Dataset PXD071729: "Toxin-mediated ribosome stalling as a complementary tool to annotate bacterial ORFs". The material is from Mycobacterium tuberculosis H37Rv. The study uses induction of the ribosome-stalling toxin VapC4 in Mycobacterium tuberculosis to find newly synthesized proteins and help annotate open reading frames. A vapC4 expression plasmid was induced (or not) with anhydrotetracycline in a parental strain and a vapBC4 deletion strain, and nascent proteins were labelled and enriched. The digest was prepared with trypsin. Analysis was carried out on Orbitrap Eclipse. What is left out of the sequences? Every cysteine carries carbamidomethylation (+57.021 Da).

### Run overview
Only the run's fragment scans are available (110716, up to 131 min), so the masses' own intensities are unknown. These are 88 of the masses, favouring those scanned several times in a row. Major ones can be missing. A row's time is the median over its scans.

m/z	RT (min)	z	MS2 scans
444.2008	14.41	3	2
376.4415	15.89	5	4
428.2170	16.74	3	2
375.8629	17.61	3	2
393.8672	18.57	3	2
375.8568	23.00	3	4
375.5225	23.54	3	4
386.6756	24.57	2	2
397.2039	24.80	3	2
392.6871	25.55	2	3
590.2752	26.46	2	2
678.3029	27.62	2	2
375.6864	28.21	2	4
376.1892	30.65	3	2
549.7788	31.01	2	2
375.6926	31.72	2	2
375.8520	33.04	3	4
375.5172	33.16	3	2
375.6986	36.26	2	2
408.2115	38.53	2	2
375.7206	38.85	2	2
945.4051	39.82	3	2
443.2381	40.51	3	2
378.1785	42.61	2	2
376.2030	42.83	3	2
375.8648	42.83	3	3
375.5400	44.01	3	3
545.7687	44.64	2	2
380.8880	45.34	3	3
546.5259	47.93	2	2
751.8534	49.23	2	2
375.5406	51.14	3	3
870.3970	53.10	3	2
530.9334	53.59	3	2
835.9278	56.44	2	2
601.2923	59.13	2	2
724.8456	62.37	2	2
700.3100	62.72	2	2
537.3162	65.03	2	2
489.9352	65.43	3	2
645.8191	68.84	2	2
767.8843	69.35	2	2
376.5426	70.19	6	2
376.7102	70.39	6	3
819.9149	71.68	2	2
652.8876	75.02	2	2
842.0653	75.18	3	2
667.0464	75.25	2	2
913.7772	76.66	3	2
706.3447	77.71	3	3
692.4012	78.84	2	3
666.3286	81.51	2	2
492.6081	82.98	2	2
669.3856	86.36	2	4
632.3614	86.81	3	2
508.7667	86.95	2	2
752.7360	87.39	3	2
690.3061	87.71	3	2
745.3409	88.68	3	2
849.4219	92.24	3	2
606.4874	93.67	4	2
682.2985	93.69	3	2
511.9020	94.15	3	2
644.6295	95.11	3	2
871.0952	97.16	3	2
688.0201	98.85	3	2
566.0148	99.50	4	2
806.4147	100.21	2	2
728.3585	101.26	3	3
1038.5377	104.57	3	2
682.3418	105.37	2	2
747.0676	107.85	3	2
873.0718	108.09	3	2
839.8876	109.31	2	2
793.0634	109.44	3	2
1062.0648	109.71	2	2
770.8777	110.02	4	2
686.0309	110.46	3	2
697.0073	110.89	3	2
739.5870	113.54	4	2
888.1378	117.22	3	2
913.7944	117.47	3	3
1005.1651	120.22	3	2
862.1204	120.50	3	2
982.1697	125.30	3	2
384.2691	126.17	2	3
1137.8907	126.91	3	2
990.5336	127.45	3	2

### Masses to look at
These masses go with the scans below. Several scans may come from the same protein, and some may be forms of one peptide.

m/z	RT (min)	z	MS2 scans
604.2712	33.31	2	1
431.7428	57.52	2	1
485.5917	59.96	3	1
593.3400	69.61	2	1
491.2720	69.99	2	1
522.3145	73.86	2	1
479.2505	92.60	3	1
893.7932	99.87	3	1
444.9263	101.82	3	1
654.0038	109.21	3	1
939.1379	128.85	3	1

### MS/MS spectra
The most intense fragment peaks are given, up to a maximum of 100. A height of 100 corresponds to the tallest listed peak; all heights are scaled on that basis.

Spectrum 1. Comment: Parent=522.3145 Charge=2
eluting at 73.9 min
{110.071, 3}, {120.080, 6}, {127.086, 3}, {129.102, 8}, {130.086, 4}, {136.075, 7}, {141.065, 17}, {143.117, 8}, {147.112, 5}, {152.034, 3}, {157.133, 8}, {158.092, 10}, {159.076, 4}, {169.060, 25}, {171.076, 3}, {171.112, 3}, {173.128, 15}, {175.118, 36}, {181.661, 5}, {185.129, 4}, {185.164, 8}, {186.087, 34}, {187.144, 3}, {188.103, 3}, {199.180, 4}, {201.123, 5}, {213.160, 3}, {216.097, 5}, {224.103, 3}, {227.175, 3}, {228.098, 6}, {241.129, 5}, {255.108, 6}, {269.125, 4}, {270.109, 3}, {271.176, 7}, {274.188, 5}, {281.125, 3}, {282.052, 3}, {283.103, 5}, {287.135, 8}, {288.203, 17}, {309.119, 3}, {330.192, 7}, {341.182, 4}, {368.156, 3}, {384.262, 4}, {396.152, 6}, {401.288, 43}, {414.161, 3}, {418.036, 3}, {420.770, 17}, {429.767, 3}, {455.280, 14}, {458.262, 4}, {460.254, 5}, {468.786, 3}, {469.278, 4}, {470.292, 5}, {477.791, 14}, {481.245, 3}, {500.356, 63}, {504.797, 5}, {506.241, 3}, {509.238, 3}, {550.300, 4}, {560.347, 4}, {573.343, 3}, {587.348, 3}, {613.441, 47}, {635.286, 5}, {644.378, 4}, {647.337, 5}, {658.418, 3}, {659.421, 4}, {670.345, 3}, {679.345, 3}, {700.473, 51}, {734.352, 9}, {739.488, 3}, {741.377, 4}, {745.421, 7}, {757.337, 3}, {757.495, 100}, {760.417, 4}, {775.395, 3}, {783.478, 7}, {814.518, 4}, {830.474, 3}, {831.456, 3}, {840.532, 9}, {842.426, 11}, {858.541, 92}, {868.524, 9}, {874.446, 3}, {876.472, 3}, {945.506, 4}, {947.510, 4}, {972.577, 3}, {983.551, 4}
Peptide matches: {"ANTGSLVLLR": "very high"}
From: 2,3-bisphosphoglycerate-dependent phosphoglycerate mutase (gpmA, P9WIC9)
Marked peaks:
141.07 → internal TG-H2O
158.09 → a2
159.08 → internal TG
169.06 → b2-NH3
173.13 → internal SL-CO
175.12 → y1
185.16 → internal LV-CO
186.09 → b2
188.10 → internal NT-CO
199.18 → internal LL-CO
201.12 → internal SL
213.16 → internal LV
216.10 → internal NT
227.18 → internal LL
269.13 → b3-H2O
270.11 → b3-NH3
271.18 → y2-NH3
287.14 → b3
288.20 → y2
384.26 → y3-NH3
401.29 → y3
414.16 → b5-NH3
420.77 → y8-H2O++
477.79 → y9-H2O++
500.36 → y4
613.44 → y5
700.47 → y6
739.49 → y7-H2O
757.50 → y7
840.53 → y8-H2O
858.54 → y8
972.58 → y9

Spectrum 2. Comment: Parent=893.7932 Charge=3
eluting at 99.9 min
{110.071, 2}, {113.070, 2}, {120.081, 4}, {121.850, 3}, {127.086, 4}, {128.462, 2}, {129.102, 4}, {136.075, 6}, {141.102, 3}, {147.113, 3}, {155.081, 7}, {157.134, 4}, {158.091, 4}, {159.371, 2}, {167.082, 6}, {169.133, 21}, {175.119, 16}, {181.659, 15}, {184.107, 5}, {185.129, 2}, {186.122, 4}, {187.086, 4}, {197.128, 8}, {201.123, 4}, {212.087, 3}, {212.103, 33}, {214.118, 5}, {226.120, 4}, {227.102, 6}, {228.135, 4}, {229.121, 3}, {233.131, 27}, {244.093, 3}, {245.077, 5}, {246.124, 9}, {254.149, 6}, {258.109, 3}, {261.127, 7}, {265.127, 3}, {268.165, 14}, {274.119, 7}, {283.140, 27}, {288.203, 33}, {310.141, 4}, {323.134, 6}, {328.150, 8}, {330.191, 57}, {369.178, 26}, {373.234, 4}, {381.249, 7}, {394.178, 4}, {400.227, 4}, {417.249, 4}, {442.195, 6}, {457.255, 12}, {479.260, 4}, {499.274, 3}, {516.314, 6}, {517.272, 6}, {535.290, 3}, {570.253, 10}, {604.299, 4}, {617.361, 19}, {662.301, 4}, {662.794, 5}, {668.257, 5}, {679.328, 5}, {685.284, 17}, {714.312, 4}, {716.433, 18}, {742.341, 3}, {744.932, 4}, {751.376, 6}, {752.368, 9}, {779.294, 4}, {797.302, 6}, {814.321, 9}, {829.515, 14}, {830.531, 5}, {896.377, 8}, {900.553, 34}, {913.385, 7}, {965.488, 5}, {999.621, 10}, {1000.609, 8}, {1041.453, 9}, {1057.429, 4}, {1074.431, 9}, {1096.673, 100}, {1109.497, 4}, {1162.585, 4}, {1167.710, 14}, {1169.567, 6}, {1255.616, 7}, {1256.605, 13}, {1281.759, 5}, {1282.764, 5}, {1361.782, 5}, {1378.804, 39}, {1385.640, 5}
Peptide matches: {"M(ox)LPETNQDEVQPNAPVALVTVEIR": "very high"}
From: Conserved protein (Rv0831c, O53842)
Marked peaks:
157.13 → internal AL-CO
158.09 → y1-NH3
175.12 → y1
184.11 → internal PN-CO
185.13 → internal AL
197.13 → b2-CH4SO
201.12 → internal VT
212.10 → internal PN
226.12 → internal QP
227.10 → internal PE
228.14 → internal VQ
229.12 → internal EV
233.13 → a2
244.09 → internal QD
245.08 → internal DE
261.13 → b2
268.17 → internal APV
283.14 → internal PNA
288.20 → y2
310.14 → internal PET-H2O
328.15 → internal PET
381.25 → internal PVAL
417.25 → y3
442.20 → internal PETN
479.26 → internal PNAPV
516.31 → y4
570.25 → internal PETNQ
617.36 → y5
685.28 → b6-NH3
716.43 → y6
744.93 → y14-H2O++
829.52 → y7
900.55 → y8
999.62 → y9
1096.67 → y10
1167.71 → y11
1281.76 → y12
1282.76 → y12 isotope
1361.78 → y13-NH3
1378.80 → y13

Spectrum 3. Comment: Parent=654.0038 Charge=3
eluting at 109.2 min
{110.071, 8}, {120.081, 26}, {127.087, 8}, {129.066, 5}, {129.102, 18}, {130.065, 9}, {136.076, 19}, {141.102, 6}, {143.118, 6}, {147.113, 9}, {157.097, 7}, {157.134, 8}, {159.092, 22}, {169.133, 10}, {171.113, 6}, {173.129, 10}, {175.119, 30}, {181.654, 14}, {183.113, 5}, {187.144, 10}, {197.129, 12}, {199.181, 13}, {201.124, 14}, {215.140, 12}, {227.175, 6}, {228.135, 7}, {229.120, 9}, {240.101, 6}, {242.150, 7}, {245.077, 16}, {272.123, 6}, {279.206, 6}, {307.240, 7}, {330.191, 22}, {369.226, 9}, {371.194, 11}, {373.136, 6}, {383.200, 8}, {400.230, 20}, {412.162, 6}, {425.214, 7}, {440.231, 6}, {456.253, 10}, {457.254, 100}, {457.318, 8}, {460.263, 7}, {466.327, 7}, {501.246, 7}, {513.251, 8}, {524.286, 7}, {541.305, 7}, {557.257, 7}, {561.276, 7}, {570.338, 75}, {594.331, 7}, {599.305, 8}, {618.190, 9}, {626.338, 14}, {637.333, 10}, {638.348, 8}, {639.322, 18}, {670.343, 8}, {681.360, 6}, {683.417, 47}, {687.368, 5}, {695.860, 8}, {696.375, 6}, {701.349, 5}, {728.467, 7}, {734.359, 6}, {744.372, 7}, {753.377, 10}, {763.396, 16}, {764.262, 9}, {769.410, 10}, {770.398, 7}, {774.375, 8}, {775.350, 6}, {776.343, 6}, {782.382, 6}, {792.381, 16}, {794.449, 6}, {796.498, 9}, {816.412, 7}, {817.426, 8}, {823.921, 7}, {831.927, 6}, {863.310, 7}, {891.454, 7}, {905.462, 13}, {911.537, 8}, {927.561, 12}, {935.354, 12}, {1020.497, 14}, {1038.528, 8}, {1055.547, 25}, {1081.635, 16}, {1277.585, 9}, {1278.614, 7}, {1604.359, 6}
Peptide matches: {"ITW(kyn)SNWIDEQLLGPQR": "low", "ITWSNW(kyn)IDEQLLGPQR": "low"}
From: Conserved protein (Rv0831c, O53842)
Marked peaks (best match):
159.09 → imm. W
175.12 → y1
187.14 → a2
197.13 → b2-H2O
215.14 → b2
371.19 → internal EQL
373.14 → internal DEQ
383.20 → y3-NH3
400.23 → y3
440.23 → y4-NH3
457.25 → y4
501.25 → internal SNWI
570.34 → y5
683.42 → y6
775.35 → b6-NH3
792.38 → b6
794.45 → y7-NH3
905.46 → b7
1020.50 → b8
1038.53 → y9-NH3
1055.55 → y9
1277.59 → b10

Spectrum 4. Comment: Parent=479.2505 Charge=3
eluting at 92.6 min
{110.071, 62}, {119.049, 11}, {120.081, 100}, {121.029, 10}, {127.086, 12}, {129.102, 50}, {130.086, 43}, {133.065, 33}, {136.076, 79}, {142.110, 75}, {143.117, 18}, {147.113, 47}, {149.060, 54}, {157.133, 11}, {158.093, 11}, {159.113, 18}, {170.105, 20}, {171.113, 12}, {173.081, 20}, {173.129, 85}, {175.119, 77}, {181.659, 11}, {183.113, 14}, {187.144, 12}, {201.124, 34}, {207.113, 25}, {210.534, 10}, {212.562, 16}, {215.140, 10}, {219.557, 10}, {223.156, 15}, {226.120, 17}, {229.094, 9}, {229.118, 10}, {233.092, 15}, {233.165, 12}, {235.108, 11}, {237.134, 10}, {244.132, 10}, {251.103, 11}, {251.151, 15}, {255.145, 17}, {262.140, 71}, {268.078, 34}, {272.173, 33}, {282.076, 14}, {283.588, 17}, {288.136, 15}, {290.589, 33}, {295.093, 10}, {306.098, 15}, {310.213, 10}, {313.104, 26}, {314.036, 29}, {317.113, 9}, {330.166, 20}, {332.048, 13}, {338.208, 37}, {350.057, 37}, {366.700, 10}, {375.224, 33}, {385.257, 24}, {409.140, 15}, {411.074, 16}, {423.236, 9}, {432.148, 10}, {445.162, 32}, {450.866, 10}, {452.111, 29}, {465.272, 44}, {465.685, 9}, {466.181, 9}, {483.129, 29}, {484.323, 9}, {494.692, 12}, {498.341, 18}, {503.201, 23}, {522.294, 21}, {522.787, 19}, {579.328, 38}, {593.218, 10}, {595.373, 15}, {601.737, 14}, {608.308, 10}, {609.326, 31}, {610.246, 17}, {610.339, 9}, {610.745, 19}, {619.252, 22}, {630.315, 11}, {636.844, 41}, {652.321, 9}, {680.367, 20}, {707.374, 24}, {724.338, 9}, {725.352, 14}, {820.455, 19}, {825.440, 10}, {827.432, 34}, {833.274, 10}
Peptide matches: {"YDLDSAMRPLVR": "high"}
From: 2,3-bisphosphoglycerate-dependent phosphoglycerate mutase (gpmA, P9WIC9)
Marked peaks:
136.08 → imm. Y
158.09 → y1-NH3
175.12 → y1
251.10 → a2
465.27 → y8++
484.32 → y4
522.79 → y9++
579.33 → y10++
636.84 → y11++

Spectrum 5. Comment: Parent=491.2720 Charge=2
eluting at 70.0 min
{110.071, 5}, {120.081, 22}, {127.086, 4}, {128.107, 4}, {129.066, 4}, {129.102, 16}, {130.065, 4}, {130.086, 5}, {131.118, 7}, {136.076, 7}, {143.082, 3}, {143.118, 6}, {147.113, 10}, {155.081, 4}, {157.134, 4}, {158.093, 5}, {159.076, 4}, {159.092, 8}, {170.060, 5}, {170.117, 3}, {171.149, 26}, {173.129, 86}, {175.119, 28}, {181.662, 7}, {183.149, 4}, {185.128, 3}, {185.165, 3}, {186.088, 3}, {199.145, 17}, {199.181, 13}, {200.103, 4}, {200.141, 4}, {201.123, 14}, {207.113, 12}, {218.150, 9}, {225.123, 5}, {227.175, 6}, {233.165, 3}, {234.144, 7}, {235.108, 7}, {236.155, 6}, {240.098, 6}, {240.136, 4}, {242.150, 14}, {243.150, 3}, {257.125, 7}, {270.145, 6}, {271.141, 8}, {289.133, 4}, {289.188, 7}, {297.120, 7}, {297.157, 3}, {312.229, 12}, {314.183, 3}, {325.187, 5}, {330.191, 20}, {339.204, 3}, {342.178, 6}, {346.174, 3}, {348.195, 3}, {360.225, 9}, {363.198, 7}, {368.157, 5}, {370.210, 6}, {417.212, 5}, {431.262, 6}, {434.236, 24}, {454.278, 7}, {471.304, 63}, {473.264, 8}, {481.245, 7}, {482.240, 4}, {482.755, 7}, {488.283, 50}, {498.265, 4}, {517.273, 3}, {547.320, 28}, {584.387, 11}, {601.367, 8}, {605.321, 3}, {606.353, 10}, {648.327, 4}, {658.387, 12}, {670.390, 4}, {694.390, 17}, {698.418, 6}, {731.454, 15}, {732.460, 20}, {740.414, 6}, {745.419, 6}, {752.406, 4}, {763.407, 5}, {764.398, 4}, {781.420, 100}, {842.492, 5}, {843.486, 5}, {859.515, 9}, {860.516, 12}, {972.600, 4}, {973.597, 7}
Peptide matches: {"SISFLASTR": "very high"}
From: Conserved integral membrane protein YrbE1B (yrbE1B, L0T2Q9)
Marked peaks:
120.08 → imm. F
158.09 → y1-NH3
173.13 → a2
175.12 → y1
201.12 → b2
270.15 → b3-H2O
346.17 → y3-NH3
363.20 → y3
417.21 → b4-H2O
434.24 → y4
482.76 → prec-NH3++
547.32 → y5
694.39 → y6
763.41 → y7-H2O
764.40 → y7-NH3
781.42 → y7
Probably mixed in: VVLITGGSSGIGAAAAK/3 at m/z 491.29, with y1 147.11, b2 199.15, y2 218.15, y3 289.19, b3 312.23, y4 360.23, y5 431.26, y6 488.28, y7 601.37, y8 658.39, y9 745.42

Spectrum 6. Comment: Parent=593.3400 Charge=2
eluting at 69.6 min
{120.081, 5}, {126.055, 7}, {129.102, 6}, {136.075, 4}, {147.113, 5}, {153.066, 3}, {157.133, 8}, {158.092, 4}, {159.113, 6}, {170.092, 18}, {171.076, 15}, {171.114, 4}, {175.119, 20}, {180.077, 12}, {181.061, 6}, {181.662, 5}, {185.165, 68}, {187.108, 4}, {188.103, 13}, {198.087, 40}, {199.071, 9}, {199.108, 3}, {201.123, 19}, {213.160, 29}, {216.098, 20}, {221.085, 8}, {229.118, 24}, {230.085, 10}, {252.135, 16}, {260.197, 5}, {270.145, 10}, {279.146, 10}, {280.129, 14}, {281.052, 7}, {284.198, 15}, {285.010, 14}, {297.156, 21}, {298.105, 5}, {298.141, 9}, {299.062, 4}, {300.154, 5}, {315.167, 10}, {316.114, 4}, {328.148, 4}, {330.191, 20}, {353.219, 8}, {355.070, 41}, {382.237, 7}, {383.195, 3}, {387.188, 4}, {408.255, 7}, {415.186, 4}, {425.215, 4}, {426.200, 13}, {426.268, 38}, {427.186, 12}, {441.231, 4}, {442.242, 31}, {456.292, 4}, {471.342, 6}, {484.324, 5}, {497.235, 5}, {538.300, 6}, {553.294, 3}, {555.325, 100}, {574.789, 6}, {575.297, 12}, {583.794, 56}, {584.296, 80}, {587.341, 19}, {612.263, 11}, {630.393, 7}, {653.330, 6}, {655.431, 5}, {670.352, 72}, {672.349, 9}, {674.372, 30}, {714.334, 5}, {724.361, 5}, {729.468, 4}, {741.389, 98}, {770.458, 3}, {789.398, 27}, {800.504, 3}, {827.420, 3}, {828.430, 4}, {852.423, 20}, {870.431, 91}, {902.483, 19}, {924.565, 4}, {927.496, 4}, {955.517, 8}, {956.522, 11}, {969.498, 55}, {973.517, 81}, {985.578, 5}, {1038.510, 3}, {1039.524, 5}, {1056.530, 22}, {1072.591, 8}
Peptide matches: {"IVALDSPTELK": "very high"}
From: Fluoroquinolones export ATP-binding protein Rv2688c (Rv2688c, P9WQL7) (or a close relative)
Marked peaks:
129.10 → y1-H2O
147.11 → y1
185.17 → a2
213.16 → b2
260.20 → y2
284.20 → b3
587.34 → y5
674.37 → y6
789.40 → y7
902.48 → y8
955.52 → y9-H2O
973.52 → y9
1072.59 → y10

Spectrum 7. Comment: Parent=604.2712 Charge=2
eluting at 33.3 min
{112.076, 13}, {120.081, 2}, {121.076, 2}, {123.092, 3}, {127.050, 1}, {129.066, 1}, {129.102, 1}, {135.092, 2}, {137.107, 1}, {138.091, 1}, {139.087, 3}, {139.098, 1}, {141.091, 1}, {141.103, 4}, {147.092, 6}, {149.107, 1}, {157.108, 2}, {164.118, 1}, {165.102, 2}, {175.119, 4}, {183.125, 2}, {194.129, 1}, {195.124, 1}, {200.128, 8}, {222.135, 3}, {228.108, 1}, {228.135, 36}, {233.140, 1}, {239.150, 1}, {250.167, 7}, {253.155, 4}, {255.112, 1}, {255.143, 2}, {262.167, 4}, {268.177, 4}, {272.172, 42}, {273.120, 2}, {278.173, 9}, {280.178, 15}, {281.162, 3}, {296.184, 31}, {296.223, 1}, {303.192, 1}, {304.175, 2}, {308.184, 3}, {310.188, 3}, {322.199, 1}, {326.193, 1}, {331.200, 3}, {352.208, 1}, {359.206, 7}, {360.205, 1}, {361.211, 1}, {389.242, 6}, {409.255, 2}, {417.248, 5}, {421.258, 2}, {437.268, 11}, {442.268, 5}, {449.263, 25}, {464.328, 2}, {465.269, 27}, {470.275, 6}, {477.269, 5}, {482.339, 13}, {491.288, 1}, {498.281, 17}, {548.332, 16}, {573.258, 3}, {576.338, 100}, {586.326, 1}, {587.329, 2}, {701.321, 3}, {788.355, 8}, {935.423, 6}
Peptide matches: {"GSQFSQDADPR": "high"}
From: 2,3-bisphosphoglycerate-dependent phosphoglycerate mutase (gpmA, P9WIC9)
Marked peaks:
120.08 → imm. F
127.05 → b2-H2O
157.11 → y1-H2O
175.12 → y1
255.11 → b3-H2O
255.14 → y2-NH3
272.17 → y2
273.12 → b3
573.26 → y5
701.32 → y6
788.36 → y7
935.42 → y8

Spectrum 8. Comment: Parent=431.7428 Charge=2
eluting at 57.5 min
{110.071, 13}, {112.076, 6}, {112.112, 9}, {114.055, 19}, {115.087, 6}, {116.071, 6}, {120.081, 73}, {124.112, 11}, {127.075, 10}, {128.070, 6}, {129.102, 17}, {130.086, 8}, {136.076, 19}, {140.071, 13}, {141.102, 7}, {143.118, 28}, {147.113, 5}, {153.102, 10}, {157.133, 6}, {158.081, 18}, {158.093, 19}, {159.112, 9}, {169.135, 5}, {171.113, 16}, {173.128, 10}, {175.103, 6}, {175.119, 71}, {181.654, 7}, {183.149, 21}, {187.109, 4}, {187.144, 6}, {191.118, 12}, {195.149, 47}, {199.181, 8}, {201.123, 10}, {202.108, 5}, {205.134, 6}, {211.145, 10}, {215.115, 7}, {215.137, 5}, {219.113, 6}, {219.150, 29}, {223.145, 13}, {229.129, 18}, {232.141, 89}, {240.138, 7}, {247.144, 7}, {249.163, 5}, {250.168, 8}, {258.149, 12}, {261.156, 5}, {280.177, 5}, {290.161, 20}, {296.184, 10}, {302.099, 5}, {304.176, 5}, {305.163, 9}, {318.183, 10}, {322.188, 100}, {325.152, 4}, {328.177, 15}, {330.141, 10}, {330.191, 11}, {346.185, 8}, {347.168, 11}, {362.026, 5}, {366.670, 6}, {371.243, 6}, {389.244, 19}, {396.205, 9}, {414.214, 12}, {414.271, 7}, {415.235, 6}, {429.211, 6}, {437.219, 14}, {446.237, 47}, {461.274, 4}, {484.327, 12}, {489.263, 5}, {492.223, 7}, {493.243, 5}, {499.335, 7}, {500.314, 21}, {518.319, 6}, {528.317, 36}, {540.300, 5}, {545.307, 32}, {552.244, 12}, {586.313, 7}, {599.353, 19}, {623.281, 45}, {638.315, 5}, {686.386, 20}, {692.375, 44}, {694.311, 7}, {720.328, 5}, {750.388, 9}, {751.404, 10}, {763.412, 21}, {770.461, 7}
Peptide matches: {"VAFVVDGR": "very high"}
From: Fluoroquinolones export ATP-binding protein Rv2688c (Rv2688c, P9WQL7) (or a close relative)
Marked peaks:
120.08 → imm. F
143.12 → a2
153.10 → b2-H2O
158.09 → y1-NH3
171.11 → b2
175.12 → y1
215.12 → y2-NH3
232.14 → y2
318.18 → b3
330.14 → y3-NH3
347.17 → y3
429.21 → y4-NH3
446.24 → y4
545.31 → y5
692.38 → y6
763.41 → y7

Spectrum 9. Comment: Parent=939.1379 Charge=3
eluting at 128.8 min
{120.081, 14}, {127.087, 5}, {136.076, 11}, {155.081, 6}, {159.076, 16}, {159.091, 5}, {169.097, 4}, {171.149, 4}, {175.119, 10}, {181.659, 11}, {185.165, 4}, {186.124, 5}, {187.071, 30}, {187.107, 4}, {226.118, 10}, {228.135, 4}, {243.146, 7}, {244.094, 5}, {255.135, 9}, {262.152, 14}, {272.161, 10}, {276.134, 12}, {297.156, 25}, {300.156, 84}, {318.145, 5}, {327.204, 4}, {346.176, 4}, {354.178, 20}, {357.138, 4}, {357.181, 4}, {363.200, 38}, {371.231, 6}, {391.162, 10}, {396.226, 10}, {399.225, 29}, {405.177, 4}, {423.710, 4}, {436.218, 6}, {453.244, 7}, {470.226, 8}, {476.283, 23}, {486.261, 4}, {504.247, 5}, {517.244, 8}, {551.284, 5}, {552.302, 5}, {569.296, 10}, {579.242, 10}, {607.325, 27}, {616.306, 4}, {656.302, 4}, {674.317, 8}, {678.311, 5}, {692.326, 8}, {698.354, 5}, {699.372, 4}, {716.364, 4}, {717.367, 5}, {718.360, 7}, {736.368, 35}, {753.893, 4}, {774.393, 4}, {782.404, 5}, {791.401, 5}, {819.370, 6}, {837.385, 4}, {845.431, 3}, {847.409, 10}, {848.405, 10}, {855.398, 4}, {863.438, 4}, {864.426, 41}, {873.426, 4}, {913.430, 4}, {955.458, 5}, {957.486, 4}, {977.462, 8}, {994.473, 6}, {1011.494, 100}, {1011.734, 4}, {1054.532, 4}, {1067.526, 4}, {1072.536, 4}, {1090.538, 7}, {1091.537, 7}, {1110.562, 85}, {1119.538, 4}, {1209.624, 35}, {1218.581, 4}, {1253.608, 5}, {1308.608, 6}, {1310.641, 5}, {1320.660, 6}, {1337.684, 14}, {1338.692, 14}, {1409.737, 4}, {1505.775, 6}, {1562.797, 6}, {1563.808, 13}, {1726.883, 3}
Peptide matches: {"DALVSTFQDLYGPAQVVFQEMITSR": "very high"}
From: Conserved protein (Rv0831c, O53842)
Marked peaks:
120.08 → imm. F
127.09 → internal GP-CO
136.08 → imm. Y
155.08 → internal GP
159.08 → a2
169.10 → internal PA
175.12 → y1
187.07 → b2
187.11 → internal VS
226.12 → internal GPA
228.14 → internal QV
244.09 → internal QD
262.15 → y2
272.16 → a3
276.13 → internal FQ
297.16 → internal PAQ
300.16 → b3
318.15 → internal YGP
327.20 → internal QVV
346.18 → y3-NH3
354.18 → internal GPAQ
363.20 → y3
371.23 → a4
391.16 → internal FQD
396.23 → internal PAQV
399.23 → b4
405.18 → internal FQE
423.71 → y7-H2O++
476.28 → y4
486.26 → b5
504.25 → internal FQDL
569.30 → b6-H2O
607.33 → y5
716.36 → b7-H2O
718.36 → y6-H2O
736.37 → y6
863.44 → y15++
864.43 → y7
977.46 → b9
994.47 → y8-NH3
1011.49 → y8
1072.54 → b10-H2O
1090.54 → b10
1091.54 → b10 isotope
1110.56 → y9
1209.62 → y10
1253.61 → b11
1310.64 → b12
1320.66 → y11-NH3
1337.68 → y11
1338.69 → y11 isotope
1505.78 → y13
1562.80 → y14

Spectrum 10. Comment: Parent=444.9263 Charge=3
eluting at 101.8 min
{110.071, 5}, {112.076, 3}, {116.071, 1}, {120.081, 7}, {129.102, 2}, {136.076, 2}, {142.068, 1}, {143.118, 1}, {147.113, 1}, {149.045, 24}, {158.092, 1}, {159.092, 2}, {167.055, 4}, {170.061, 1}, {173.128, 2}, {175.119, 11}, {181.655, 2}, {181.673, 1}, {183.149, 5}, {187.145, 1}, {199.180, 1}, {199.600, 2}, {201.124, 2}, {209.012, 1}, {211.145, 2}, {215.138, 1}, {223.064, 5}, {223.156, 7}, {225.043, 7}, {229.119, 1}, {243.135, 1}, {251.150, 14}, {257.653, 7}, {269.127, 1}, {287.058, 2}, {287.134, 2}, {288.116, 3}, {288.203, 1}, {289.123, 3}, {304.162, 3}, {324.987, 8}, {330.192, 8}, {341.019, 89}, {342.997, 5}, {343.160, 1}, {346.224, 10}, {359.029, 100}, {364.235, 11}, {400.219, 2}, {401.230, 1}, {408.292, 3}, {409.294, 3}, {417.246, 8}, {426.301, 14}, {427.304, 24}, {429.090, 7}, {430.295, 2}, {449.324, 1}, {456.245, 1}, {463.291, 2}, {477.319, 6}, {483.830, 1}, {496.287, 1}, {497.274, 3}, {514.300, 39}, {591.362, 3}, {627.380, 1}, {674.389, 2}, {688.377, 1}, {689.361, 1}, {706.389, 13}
Peptide matches: {"HLLINDLPIER": "very high"}
From: Conserved protein (Rv0831c, O53842)
Marked peaks:
110.07 → imm. H
158.09 → y1-NH3
175.12 → y1
223.16 → a2
251.15 → b2
257.65 → y4++
287.13 → y2-NH3
304.16 → y2
343.16 → internal IND
346.22 → b3-H2O
364.24 → b3
400.22 → y3-NH3
401.23 → b7-H2O++
417.25 → y3
449.32 → a4
456.25 → internal LIND
477.32 → b4
496.29 → y4-H2O
497.27 → y4-NH3
514.30 → y4
591.36 → b5
627.38 → y5
688.38 → b6-H2O
689.36 → b6-NH3
706.39 → b6

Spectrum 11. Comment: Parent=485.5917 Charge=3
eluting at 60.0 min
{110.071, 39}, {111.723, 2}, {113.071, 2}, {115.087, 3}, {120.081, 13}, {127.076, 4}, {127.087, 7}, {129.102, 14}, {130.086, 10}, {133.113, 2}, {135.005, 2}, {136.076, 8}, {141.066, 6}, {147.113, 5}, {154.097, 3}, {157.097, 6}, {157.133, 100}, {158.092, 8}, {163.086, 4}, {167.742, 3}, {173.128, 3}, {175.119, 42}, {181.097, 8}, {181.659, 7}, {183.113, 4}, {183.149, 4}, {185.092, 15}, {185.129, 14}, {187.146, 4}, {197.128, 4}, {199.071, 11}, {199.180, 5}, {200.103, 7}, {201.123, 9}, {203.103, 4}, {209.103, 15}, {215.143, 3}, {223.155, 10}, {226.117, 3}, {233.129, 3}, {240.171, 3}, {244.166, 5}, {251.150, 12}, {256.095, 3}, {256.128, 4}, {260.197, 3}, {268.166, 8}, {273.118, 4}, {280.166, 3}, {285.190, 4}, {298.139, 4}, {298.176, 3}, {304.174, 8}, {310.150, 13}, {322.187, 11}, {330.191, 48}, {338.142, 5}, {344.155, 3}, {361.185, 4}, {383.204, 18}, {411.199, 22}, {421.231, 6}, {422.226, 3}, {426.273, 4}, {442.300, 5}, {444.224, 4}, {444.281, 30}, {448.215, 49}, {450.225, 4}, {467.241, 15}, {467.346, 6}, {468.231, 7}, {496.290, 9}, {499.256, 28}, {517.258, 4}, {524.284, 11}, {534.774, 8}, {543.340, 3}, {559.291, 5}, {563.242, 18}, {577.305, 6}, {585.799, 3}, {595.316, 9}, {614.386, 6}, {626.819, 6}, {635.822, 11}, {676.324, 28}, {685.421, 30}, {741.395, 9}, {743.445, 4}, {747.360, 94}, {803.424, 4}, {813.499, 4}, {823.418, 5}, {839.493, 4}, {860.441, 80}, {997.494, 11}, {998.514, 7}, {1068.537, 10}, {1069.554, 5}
Peptide matches: {"AITTAHLALDSADR": "very high"}
From: 2,3-bisphosphoglycerate-dependent phosphoglycerate mutase (gpmA, P9WIC9)
Marked peaks:
110.07 → imm. H
157.13 → a2
158.09 → y1-NH3
175.12 → y1
181.10 → y3++
185.09 → internal TT-H2O
185.13 → b2
203.10 → internal TT
209.10 → internal AH
223.16 → internal HL-CO
251.15 → internal HL
268.17 → b3-H2O
273.12 → y2-NH3
310.15 → internal TAH
322.19 → internal AHL
344.16 → y3-NH3
361.19 → y3
411.20 → internal TTAH
448.22 → y4
499.26 → y9++
534.77 → y10++
563.24 → y5
577.31 → b6-H2O
595.32 → b6
626.82 → y12-H2O++
635.82 → y12++
676.32 → y6
747.36 → y7
860.44 → y8
997.49 → y9
1068.54 → y10

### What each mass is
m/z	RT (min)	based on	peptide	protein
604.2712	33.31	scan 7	GSQFSQDADPR	gpmA
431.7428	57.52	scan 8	VAFVVDGR	Rv2688c (or a close relative)
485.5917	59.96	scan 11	AITTAHLALDSADR	gpmA
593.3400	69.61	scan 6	IVALDSPTELK	Rv2688c (or a close relative)
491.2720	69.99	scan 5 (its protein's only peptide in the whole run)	SISFLASTR	yrbE1B (rests on one peptide)
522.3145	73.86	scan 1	ANTGSLVLLR	gpmA
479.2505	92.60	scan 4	YDLDSAMRPLVR	gpmA
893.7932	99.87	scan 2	M(ox)LPETNQDEVQPNAPVALVTVEIR	Conserved protein (O53842)
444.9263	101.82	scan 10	HLLINDLPIER	Conserved protein (O53842)
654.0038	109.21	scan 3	ITW(kyn)SNWIDEQLLGPQR (site uncertain)	Conserved protein (O53842)
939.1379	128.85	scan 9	DALVSTFQDLYGPAQVVFQEMITSR	Conserved protein (O53842)

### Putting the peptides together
- Scans 1, 4, 7 and 11: 4 peptides of 2,3-bisphosphoglycerate-dependent phosphoglycerate mutase (gpmA, P9WIC9). These scans cover residues 2-11, 64-77, 130-140 and 215-226 of its 249 residues.
- Scans 2, 3, 9 and 10: 4 peptides of Conserved protein (Rv0831c, O53842). These scans cover residues 1-24, 41-51, 147-162 and 239-263 of its 271 residues.
- Scans 6 and 8: 2 peptides of Fluoroquinolones export ATP-binding protein Rv2688c (Rv2688c, P9WQL7). These scans cover residues 216-234 of its 301 residues. Each could also come from a close relative.